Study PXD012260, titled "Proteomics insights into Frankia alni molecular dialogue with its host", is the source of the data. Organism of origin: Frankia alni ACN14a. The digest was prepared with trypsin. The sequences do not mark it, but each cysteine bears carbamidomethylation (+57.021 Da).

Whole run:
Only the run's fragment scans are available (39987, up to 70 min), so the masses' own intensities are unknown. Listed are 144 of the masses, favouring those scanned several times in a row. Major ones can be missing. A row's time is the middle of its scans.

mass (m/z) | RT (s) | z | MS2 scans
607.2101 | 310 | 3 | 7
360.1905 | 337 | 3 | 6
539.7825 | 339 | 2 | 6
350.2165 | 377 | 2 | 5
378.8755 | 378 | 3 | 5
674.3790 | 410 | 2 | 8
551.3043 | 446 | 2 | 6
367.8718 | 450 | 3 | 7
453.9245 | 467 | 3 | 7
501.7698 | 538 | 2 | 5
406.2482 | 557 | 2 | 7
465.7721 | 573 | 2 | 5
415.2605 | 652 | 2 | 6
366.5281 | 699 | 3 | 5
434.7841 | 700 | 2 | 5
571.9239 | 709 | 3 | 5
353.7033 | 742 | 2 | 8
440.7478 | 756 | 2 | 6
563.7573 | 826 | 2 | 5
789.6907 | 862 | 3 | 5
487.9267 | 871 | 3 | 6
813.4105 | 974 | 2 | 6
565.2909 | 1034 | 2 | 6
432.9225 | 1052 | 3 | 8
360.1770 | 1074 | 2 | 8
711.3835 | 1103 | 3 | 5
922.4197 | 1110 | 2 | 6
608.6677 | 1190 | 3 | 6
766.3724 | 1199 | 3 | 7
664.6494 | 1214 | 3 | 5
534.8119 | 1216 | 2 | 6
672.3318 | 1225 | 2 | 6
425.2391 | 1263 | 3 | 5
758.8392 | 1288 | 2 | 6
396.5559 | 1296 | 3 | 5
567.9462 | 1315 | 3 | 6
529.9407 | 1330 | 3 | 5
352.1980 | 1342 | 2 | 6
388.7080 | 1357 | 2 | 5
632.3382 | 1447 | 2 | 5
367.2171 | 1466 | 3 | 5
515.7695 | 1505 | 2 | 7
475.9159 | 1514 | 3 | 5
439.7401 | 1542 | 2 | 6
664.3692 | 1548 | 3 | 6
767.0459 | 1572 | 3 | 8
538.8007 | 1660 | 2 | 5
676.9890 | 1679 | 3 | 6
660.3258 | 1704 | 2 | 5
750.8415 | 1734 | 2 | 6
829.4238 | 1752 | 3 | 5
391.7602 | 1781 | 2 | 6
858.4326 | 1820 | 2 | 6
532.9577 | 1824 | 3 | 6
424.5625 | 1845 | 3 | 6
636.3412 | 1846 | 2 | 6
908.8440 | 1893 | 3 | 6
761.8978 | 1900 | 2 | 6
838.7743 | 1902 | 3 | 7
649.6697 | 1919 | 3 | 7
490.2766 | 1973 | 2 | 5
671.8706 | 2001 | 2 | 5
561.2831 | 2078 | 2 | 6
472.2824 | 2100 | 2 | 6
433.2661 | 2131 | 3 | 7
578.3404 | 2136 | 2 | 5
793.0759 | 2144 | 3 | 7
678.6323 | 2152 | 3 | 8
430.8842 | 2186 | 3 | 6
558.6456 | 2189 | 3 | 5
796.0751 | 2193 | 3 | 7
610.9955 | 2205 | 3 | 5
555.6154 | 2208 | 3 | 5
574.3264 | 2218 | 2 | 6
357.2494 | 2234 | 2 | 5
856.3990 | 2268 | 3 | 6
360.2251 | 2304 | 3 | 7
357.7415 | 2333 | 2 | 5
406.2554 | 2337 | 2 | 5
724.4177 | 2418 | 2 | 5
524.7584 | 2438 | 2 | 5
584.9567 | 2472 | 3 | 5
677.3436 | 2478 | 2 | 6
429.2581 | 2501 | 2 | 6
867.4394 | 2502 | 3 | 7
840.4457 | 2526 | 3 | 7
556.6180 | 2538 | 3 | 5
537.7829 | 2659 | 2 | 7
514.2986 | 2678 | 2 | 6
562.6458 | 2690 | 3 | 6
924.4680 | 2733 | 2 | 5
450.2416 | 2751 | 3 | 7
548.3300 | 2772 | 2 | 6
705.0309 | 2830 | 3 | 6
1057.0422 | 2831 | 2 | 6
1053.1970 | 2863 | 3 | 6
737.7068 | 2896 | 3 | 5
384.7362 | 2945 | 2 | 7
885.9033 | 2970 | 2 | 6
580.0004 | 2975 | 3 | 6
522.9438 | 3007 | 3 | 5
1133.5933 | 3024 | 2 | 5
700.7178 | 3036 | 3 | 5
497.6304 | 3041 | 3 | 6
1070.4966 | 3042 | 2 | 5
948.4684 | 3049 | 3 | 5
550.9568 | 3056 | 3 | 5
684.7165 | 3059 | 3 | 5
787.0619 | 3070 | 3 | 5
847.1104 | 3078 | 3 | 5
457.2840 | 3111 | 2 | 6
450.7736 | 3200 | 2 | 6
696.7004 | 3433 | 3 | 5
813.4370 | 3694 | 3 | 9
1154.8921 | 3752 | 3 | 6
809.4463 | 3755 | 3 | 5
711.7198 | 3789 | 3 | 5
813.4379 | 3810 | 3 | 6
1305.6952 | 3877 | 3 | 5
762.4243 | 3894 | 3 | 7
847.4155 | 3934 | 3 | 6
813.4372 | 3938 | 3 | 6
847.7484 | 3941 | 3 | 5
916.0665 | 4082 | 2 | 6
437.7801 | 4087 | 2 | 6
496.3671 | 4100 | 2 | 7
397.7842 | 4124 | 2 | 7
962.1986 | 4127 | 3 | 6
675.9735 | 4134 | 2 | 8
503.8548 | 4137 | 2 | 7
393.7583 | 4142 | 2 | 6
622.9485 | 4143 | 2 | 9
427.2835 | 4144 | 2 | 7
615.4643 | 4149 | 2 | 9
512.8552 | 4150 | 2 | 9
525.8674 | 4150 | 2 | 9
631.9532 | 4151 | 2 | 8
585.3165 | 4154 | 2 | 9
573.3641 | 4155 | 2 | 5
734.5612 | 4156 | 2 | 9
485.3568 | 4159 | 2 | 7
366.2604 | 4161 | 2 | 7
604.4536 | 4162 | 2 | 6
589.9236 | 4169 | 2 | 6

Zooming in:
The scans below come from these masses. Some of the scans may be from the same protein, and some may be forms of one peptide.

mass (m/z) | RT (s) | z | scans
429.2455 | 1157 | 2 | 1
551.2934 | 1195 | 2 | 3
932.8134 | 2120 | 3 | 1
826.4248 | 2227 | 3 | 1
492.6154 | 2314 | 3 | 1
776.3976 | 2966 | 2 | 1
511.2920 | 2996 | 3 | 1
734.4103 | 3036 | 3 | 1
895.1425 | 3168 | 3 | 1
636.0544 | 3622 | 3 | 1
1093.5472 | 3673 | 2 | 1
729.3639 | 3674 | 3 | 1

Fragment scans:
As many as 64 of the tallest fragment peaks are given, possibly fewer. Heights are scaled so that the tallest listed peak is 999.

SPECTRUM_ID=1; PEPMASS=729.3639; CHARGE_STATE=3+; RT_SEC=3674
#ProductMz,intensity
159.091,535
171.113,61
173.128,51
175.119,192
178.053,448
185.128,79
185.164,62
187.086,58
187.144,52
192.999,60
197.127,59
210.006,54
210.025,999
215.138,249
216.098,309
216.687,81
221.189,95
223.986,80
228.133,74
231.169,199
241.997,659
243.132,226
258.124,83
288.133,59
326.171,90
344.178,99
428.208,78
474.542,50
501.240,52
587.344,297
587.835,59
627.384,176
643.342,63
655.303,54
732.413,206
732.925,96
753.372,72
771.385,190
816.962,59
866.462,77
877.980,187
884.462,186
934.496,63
Suggested sequence: LETLADQIMGFTYAWSQVI
Estimated confidence: highly likely
Protein: NADPH-dependent FMN reductase (Flavine mononucleotide reductase) (ssuE, Q0RE49)
Peak annotations:
231.169  y(2)+ +VI
243.132  b(2)+ +LE
344.178  b(3)+ +T
771.385  b(7)+
884.462  b(8)+ +I
326.171  b(3)-H2O+
753.372  b(7)-H2O+
866.462  b(8)-H2O+
215.138  a(2)+
428.208  internal LADQ
501.240  internal WSQV
159.091  imm(W)

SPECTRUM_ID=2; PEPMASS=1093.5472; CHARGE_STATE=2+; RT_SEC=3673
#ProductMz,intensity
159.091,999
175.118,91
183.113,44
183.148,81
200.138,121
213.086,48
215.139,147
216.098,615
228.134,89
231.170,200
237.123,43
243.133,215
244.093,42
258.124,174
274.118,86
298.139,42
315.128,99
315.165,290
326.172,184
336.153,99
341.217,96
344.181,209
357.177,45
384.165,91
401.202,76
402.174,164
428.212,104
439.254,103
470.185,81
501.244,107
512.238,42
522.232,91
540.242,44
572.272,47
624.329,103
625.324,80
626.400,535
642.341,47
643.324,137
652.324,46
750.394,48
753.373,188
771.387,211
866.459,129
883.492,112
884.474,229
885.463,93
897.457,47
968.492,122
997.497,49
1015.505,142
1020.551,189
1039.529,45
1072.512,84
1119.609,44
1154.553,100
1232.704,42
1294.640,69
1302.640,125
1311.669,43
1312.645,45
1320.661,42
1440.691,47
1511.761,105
Same neutral mass as scan 1, at another charge and at about the same time. The peaks in common include that scan's b(2)+, b(3)+, b(7)+, b(8)+ and y(2)+.
Suggested sequence: LETLADQIMGFTYAWSQVI
Estimated confidence: highly likely
Protein: NADPH-dependent FMN reductase (Flavine mononucleotide reductase) (ssuE, Q0RE49)
Peak annotations:
231.170  y(2)+ +VI
1302.640  y(11)+
243.133  b(2)+ +LE
344.181  b(3)+ +T
643.324  b(6)+ +LAD
771.387  b(7)+ +Q
884.474  b(8)+ +I
1015.505  b(9)+ +M
1320.661  b(12)+ +GFT
341.217  y(3)-H2O+
1154.553  y(10)-NH3+
326.172  b(3)-H2O+
439.254  b(4)-H2O+
625.324  b(6)-H2O+
753.373  b(7)-H2O+
866.459  b(8)-H2O+
997.497  b(9)-H2O+
215.139  a(2)+
200.138  internal QV-CO
216.098  internal SQ
228.134  internal QV
244.093  internal DQ
258.124  internal AW
274.118  internal WS
315.128  internal ADQ
315.165  internal SQV
336.153  internal TYA
357.177  internal DQI
384.165  internal WSQ-H2O
401.202  internal TLAD
402.174  internal WSQ
428.212  internal LADQ
501.244  internal WSQV
522.232  internal TYAW
159.091  imm(W)

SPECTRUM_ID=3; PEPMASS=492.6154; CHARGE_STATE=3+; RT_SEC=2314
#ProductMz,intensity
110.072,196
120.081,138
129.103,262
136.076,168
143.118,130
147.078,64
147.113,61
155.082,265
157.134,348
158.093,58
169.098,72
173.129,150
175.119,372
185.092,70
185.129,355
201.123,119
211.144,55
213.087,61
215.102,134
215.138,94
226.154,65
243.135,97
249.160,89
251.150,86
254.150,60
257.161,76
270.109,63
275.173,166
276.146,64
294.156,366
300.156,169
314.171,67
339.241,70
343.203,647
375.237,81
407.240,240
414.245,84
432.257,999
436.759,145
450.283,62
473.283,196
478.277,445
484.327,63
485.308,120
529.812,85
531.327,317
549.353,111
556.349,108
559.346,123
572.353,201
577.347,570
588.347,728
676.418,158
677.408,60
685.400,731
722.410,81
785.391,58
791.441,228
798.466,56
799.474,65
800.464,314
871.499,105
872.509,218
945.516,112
Suggested sequence: GVHLAVVDPGVGTVR
Estimated confidence: almost certain
Protein: SAM-dependent chlorinase/fluorinase (FRAAL4509, Q0RH82)
Peak annotations:
175.119  y(1)+ +R
375.237  y(3)+ +TV
432.257  y(4)+ +G
531.327  y(5)+ +V
588.347  y(6)+ +G
685.400  y(7)+ +P
343.203  y(7)++
294.156  b(3)+ +GVH
407.240  b(4)+ +L
478.277  b(5)+ +A
577.347  b(6)+ +V
676.418  b(7)+ +V
791.441  b(8)+ +D
945.516  b(10)+ +PG
158.093  y(1)-NH3+
257.161  y(2)-NH3+
414.245  y(4)-H2O+
276.146  b(3)-H2O+
129.103  a(2)+
450.283  a(5)+
549.353  a(6)+
155.082  internal PG
157.134  internal LA-CO
173.129  internal TV-CO
185.092  internal DP-CO
185.129  internal LA
201.123  internal TV
213.087  internal DP
215.102  internal VD
251.150  internal HL
254.150  internal PGV
270.109  internal DPG
314.171  internal VVD
110.072  imm(H)

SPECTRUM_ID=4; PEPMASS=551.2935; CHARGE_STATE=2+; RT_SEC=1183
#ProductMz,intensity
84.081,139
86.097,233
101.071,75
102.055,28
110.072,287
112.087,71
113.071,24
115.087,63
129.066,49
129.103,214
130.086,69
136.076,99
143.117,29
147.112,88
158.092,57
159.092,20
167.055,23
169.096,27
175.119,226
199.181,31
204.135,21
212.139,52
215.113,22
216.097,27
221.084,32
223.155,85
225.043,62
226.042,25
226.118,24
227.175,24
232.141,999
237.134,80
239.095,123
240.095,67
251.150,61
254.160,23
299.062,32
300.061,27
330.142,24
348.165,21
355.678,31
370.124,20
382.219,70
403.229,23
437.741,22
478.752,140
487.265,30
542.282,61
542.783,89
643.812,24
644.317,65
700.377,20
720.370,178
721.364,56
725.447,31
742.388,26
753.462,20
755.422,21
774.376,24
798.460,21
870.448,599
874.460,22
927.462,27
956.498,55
Suggested sequence: GAPRPYLDGR
Estimated confidence: almost certain
Protein: NADPH-dependent FMN reductase (Flavine mononucleotide reductase) (ssuE, Q0RE49)
Peak annotations:
175.119  y(1)+ +R
232.141  y(2)+ +G
720.370  y(6)+
487.265  y(8)++ +PR
129.066  b(2)+ +GA
226.118  b(3)+ +P
382.219  b(4)+ +R
755.422  b(7)+ +PYL
870.448  b(8)+ +D
927.462  b(9)+ +G
158.092  y(1)-NH3+
215.113  y(2)-NH3+
330.142  y(3)-NH3+
956.498  y(8)-NH3+
478.752  y(8)-NH3++
101.071  a(2)+
542.282  p-H2O++
542.783  p-NH3++
169.096  internal AP
254.160  internal PR
742.388  internal PRPYLD
86.097  imm(L/I)
112.087  imm(R-NH3)
136.076  imm(Y)

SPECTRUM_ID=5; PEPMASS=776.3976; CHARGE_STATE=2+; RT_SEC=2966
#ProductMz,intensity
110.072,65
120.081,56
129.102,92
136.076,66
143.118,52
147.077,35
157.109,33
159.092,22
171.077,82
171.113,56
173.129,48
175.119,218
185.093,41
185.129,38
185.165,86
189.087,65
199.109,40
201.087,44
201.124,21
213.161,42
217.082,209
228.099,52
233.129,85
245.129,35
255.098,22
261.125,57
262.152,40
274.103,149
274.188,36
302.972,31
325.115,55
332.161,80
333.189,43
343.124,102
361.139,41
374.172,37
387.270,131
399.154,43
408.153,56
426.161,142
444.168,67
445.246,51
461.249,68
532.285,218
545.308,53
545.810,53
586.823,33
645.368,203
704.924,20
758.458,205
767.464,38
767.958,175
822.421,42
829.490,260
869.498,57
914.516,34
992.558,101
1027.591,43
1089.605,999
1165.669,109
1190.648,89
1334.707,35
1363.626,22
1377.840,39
Suggested sequence: unidentified

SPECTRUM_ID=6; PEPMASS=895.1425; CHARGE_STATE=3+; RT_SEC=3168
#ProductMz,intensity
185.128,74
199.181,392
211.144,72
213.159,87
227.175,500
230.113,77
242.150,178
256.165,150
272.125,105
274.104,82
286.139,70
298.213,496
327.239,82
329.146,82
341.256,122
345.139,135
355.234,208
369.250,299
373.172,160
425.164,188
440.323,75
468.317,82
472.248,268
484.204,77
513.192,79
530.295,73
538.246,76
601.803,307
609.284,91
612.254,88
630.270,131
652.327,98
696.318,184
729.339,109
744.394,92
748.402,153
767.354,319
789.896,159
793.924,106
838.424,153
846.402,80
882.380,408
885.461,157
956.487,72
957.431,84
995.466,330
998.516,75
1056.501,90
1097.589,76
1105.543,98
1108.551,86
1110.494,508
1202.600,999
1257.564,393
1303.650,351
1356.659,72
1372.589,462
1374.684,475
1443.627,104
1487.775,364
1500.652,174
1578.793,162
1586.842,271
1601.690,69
Suggested sequence: LLAAVEQSDAVVIATPGYHGGMSGLVK
Estimated confidence: almost certain
Protein: NADPH-dependent FMN reductase (Flavine mononucleotide reductase) (ssuE, Q0RE49)
Peak annotations:
748.402  y(8)+
885.461  y(9)+ +H
1105.543  y(11)+ +GY
1202.600  y(12)+ +P
601.803  y(12)++
1303.650  y(13)+ +T
652.327  y(13)++
1374.684  y(14)+ +A
1487.775  y(15)+ +I
744.394  y(15)++
1586.842  y(16)+ +V
793.924  y(16)++
1108.551  y(22)++
227.175  b(2)+ +LL
298.213  b(3)+ +A
369.250  b(4)+ +A
468.317  b(5)+ +V
998.516  b(10)+
1097.589  b(11)+ +V
341.256  y(3)-H2O+
199.181  a(2)+
440.323  a(5)+
185.128  internal LA
213.159  internal VI
242.150  internal AAV
256.165  internal LAA
274.104  internal SDA
286.139  internal DAV
345.139  internal EQS
355.234  internal LAAV
373.172  internal SDAV

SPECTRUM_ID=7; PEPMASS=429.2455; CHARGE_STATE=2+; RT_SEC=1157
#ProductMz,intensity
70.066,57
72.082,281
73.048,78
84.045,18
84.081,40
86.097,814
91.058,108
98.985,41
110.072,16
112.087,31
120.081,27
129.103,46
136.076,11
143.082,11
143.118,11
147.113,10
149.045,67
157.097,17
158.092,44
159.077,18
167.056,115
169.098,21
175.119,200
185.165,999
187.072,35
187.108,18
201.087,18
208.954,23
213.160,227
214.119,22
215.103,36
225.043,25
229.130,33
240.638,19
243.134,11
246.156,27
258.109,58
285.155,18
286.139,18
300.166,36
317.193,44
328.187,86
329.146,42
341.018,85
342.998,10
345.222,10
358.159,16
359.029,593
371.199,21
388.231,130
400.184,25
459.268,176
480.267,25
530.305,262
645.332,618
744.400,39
Suggested sequence: LVDAAAAAR
Estimated confidence: almost certain
Protein: NADPH-dependent FMN reductase (Flavine mononucleotide reductase) (ssuE, Q0RE49)
Peak annotations:
175.119  y(1)+ +R
246.156  y(2)+ +A
317.193  y(3)+ +A
388.231  y(4)+ +A
459.268  y(5)+ +A
530.305  y(6)+ +A
645.332  y(7)+ +D
744.400  y(8)+ +V
213.160  b(2)+ +LV
328.187  b(3)+ +D
158.092  y(1)-NH3+
229.130  y(2)-NH3+
300.166  y(3)-NH3+
185.165  a(2)+
143.082  internal AA
159.077  internal DA-CO
187.072  internal DA
187.108  internal VD-CO
214.119  internal AAA
215.103  internal VD
258.109  internal DAA
285.155  internal AAAA
286.139  internal VDA
329.146  internal DAAA
72.082  imm(V)
86.097  imm(L/I)
112.087  imm(R-NH3)

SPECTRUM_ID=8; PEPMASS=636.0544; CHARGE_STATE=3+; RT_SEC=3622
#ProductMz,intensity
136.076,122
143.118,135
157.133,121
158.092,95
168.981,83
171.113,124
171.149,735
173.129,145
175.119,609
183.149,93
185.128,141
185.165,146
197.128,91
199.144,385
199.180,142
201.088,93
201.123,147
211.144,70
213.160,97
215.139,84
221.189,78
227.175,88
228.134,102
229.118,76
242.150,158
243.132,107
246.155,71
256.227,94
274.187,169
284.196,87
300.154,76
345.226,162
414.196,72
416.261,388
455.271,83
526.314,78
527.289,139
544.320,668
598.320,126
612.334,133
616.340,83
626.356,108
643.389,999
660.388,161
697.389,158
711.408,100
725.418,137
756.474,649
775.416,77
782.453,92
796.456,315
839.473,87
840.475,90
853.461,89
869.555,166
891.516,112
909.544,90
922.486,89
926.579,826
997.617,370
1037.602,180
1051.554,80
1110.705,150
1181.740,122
Suggested sequence: VVGGADLLALAGLLVQAAVR
Estimated confidence: almost certain
Protein: Nicotinate-nucleotide--dimethylbenzimidazole phosphoribosyltransferase (cobT, Q0RFG3)
Peak annotations:
175.119  y(1)+ +R
274.187  y(2)+ +V
345.226  y(3)+ +A
416.261  y(4)+ +A
544.320  y(5)+ +Q
643.389  y(6)+ +V
756.474  y(7)+ +L
869.555  y(8)+ +L
926.579  y(9)+ +G
997.617  y(10)+ +A
1110.705  y(11)+ +L
1181.740  y(12)+ +A
199.144  b(2)+ +VV
612.334  b(7)+
725.418  b(8)+ +L
796.456  b(9)+ +A
909.544  b(10)+ +L
1037.602  b(12)+ +AG
158.092  y(1)-NH3+
527.289  y(5)-NH3+
626.356  y(6)-NH3+
171.149  a(2)+
143.118  internal GL-CO
157.133  internal LA-CO
171.113  internal GL
185.128  internal LA
185.165  internal LV-CO
199.180  internal LL-CO
201.123  internal DL-CO
213.160  internal LV
227.175  internal LL
228.134  internal VQ
229.118  internal DL
242.150  internal LAG
284.196  internal GLL
300.154  internal ADL

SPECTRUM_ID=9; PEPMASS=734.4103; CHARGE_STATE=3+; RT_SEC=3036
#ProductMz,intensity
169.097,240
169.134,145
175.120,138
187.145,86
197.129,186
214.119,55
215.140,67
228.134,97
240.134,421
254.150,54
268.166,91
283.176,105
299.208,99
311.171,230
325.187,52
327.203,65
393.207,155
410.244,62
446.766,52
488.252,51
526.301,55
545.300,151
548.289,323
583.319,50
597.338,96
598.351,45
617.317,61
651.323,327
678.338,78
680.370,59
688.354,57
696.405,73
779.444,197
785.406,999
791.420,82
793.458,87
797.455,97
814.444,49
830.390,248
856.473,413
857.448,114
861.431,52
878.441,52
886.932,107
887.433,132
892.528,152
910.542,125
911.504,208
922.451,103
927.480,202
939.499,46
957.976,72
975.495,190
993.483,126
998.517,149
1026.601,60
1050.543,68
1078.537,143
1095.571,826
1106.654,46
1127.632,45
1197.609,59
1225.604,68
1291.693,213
Suggested sequence: LGGVQAAVTLPVPAAAPATFHGR
Estimated confidence: almost certain
Protein: SAM-dependent chlorinase/fluorinase (FRAAL4509, Q0RH82)
Peak annotations:
175.120  y(1)+ +R
617.317  y(5)+
688.354  y(6)+ +A
785.406  y(7)+ +P
393.207  y(7)++
927.480  y(9)+ +AA
998.517  y(10)+ +A
1095.571  y(11)+ +P
548.289  y(11)++
1291.693  y(13)+ +PV
228.134  b(3)+ +LGG
327.203  b(4)+ +V
526.301  b(6)+ +QA
597.338  b(7)+ +A
696.405  b(8)+ +V
797.455  b(9)+ +T
910.542  b(10)+ +L
1106.654  b(12)+ +PV
1078.537  y(11)-NH3+
779.444  b(9)-H2O+
892.528  b(10)-H2O+
299.208  a(4)+
169.097  internal PA
169.134  internal PV-CO
187.145  internal TL-CO
197.129  internal PV
214.119  internal GGV
215.140  internal TL
240.134  internal PAA
268.166  internal VPA
311.171  internal PAAA

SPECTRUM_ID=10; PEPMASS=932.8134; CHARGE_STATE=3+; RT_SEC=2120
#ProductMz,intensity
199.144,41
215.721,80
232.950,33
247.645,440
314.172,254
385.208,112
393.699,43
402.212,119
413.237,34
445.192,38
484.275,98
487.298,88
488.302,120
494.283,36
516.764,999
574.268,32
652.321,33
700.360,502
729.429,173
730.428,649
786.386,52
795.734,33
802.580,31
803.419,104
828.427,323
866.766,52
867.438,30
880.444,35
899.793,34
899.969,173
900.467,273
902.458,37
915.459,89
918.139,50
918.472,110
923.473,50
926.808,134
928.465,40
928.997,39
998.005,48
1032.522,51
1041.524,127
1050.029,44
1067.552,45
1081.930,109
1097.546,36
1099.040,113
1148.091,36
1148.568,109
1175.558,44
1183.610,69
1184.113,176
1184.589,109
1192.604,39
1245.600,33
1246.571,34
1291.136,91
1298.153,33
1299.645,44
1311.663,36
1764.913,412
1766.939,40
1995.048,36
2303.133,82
Suggested sequence: VVDVAVDSPRPTTVGGVDGTAPPDRYR
Estimated confidence: highly likely
Protein: Nicotinate-nucleotide--dimethylbenzimidazole phosphoribosyltransferase (cobT, Q0RFG3)
Peak annotations:
494.283  y(3)+ +RYR
247.645  y(3)++
803.419  y(6)+ +PPD
402.212  y(6)++
1032.522  y(9)+ +GTA
516.764  y(9)++
574.268  y(10)++ +D
652.321  y(12)++ +GV
1050.029  y(20)++
1192.604  y(23)++ +AVD
828.427  y(24)+++ +V
1299.645  y(25)++ +D
866.766  y(25)+++
899.793  y(26)+++ +V
199.144  b(2)+ +VV
314.172  b(3)+ +D
413.237  b(4)+ +V
484.275  b(5)+ +A
1764.913  b(18)+
2303.133  b(24)+
1311.663  b(26)++ +RY
786.386  y(6)-NH3+
393.699  y(6)-NH3++
998.005  y(19)-NH3++
1041.524  y(20)-NH3++
1099.040  y(21)-NH3++
1148.091  y(22)-H2O++
1148.568  y(22)-NH3++
1183.610  y(23)-H2O++
1291.136  y(25)-NH3++
902.458  b(19)-H2O++
926.808  p-H2O+++
385.208  internal VDVA
1184.113  y(23)-H2O++ isotope

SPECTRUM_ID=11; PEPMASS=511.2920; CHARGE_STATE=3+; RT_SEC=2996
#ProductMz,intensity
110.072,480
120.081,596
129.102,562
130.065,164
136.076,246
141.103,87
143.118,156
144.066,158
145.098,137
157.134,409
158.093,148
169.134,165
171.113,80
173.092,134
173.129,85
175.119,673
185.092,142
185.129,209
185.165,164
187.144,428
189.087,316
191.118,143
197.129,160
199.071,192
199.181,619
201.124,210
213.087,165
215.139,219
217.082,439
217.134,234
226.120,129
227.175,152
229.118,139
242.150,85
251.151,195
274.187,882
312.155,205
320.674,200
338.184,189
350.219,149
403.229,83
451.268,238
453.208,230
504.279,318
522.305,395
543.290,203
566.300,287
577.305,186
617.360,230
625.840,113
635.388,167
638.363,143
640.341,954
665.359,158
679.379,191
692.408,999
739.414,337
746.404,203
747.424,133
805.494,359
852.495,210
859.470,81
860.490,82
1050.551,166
Suggested sequence: IIDVTHLVPPGDVR picked at isotope +1
Estimated confidence: almost certain
Protein: SAM-dependent chlorinase/fluorinase (FRAAL4509, Q0RH82)
Peak annotations:
175.119  y(1)+ +R
274.187  y(2)+ +V
543.290  y(5)+ +PGD
640.341  y(6)+ +P
320.674  y(6)++
739.414  y(7)+ +V
852.495  y(8)+ +L
227.175  b(2)+ +II
679.379  b(6)+
158.093  y(1)-NH3+
199.181  a(2)+
338.184  internal VTH
350.219  internal HLV
451.268  internal VTHL
453.208  internal DVTH
110.072  imm(H)

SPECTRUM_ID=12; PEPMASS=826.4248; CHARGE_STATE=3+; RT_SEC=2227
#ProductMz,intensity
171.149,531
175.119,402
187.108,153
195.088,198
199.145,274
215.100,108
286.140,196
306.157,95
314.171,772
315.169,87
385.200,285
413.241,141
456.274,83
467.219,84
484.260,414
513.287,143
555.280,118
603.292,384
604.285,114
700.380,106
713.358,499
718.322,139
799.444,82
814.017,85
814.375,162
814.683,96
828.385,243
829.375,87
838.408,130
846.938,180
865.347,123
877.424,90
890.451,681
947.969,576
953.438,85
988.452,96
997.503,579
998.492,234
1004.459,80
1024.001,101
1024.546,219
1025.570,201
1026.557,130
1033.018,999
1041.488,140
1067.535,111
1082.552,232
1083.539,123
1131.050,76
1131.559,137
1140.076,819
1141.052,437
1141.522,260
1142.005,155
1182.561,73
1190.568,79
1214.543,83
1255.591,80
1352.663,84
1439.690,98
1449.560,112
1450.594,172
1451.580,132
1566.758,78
Relative to scan 10, this peptide measures about 319.17 Da lighter. Shared peaks include that scan's b(2)+, b(3)+ and b(4)+. Shifted by that mass, divided by the ion's charge: scan 10's y(3)+ to 175.119 (y(1)+ here), y(9)+ to 713.358 (y(7)+ here), y(20)++ to 890.451 (y(18)++ here), y(23)++ to 1033.018 (y(21)++ here), y(25)++ to 1140.076 (y(23)++ here).
Suggested sequence: VVDVAVDSPRPTTVGGVDGTAPPDR
Estimated confidence: almost certain
Protein: Nicotinate-nucleotide--dimethylbenzimidazole phosphoribosyltransferase (cobT, Q0RFG3)
Peak annotations:
175.119  y(1)+ +R
713.358  y(7)+
828.385  y(8)+ +D
1041.488  y(11)+ +GGV
846.938  y(17)++
890.451  y(18)++ +S
947.969  y(19)++ +D
1033.018  y(21)++ +AV
1082.552  y(22)++ +V
1140.076  y(23)++ +D
199.145  b(2)+ +VV
314.171  b(3)+ +D
413.241  b(4)+ +V
997.503  b(21)++
467.219  y(4)-NH3+
1024.001  y(21)-H2O++
1131.050  y(23)-H2O++
1131.559  y(23)-NH3++
171.149  a(2)+
286.140  internal DVA
315.169  internal TVGG

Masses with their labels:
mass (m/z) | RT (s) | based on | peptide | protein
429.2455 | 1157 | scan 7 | LVDAAAAAR | ssuE
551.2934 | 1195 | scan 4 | GAPRPYLDGR | ssuE
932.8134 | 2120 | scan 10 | VVDVAVDSPRPTTVGGVDGTAPPDRYR | cobT
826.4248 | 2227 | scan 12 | VVDVAVDSPRPTTVGGVDGTAPPDR | cobT
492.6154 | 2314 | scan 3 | GVHLAVVDPGVGTVR | SAM-dependent chlorinase/fluorinase (Q0RH82)
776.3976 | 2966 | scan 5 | not assigned | -
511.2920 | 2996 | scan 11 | IIDVTHLVPPGDVR picked at isotope +1 | SAM-dependent chlorinase/fluorinase (Q0RH82)
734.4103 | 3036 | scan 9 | LGGVQAAVTLPVPAAAPATFHGR | SAM-dependent chlorinase/fluorinase (Q0RH82)
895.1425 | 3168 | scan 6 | LLAAVEQSDAVVIATPGYHGGMSGLVK | ssuE
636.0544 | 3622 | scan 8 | VVGGADLLALAGLLVQAAVR | cobT
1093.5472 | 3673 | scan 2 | LETLADQIMGFTYAWSQVI | ssuE
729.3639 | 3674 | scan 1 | LETLADQIMGFTYAWSQVI | ssuE

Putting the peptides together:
- Scans 1, 2, 4, 6 and 7: 4 peptides of NADPH-dependent FMN reductase (Flavine mononucleotide reductase) (ssuE, Q0RE49). These scans cover residues 60-86, 97-106 and 158-185 of its 185 residues.
- Scans 3, 9 and 11: 3 peptides of SAM-dependent chlorinase/fluorinase (FRAAL4509, Q0RH82). These scans cover residues 33-46, 62-76 and 103-125 of its 293 residues.
- Scans 8, 10 and 12: 3 peptides of Nicotinate-nucleotide--dimethylbenzimidazole phosphoribosyltransferase (cobT, Q0RFG3). These scans cover residues 114-140 and 248-267 of its 378 residues.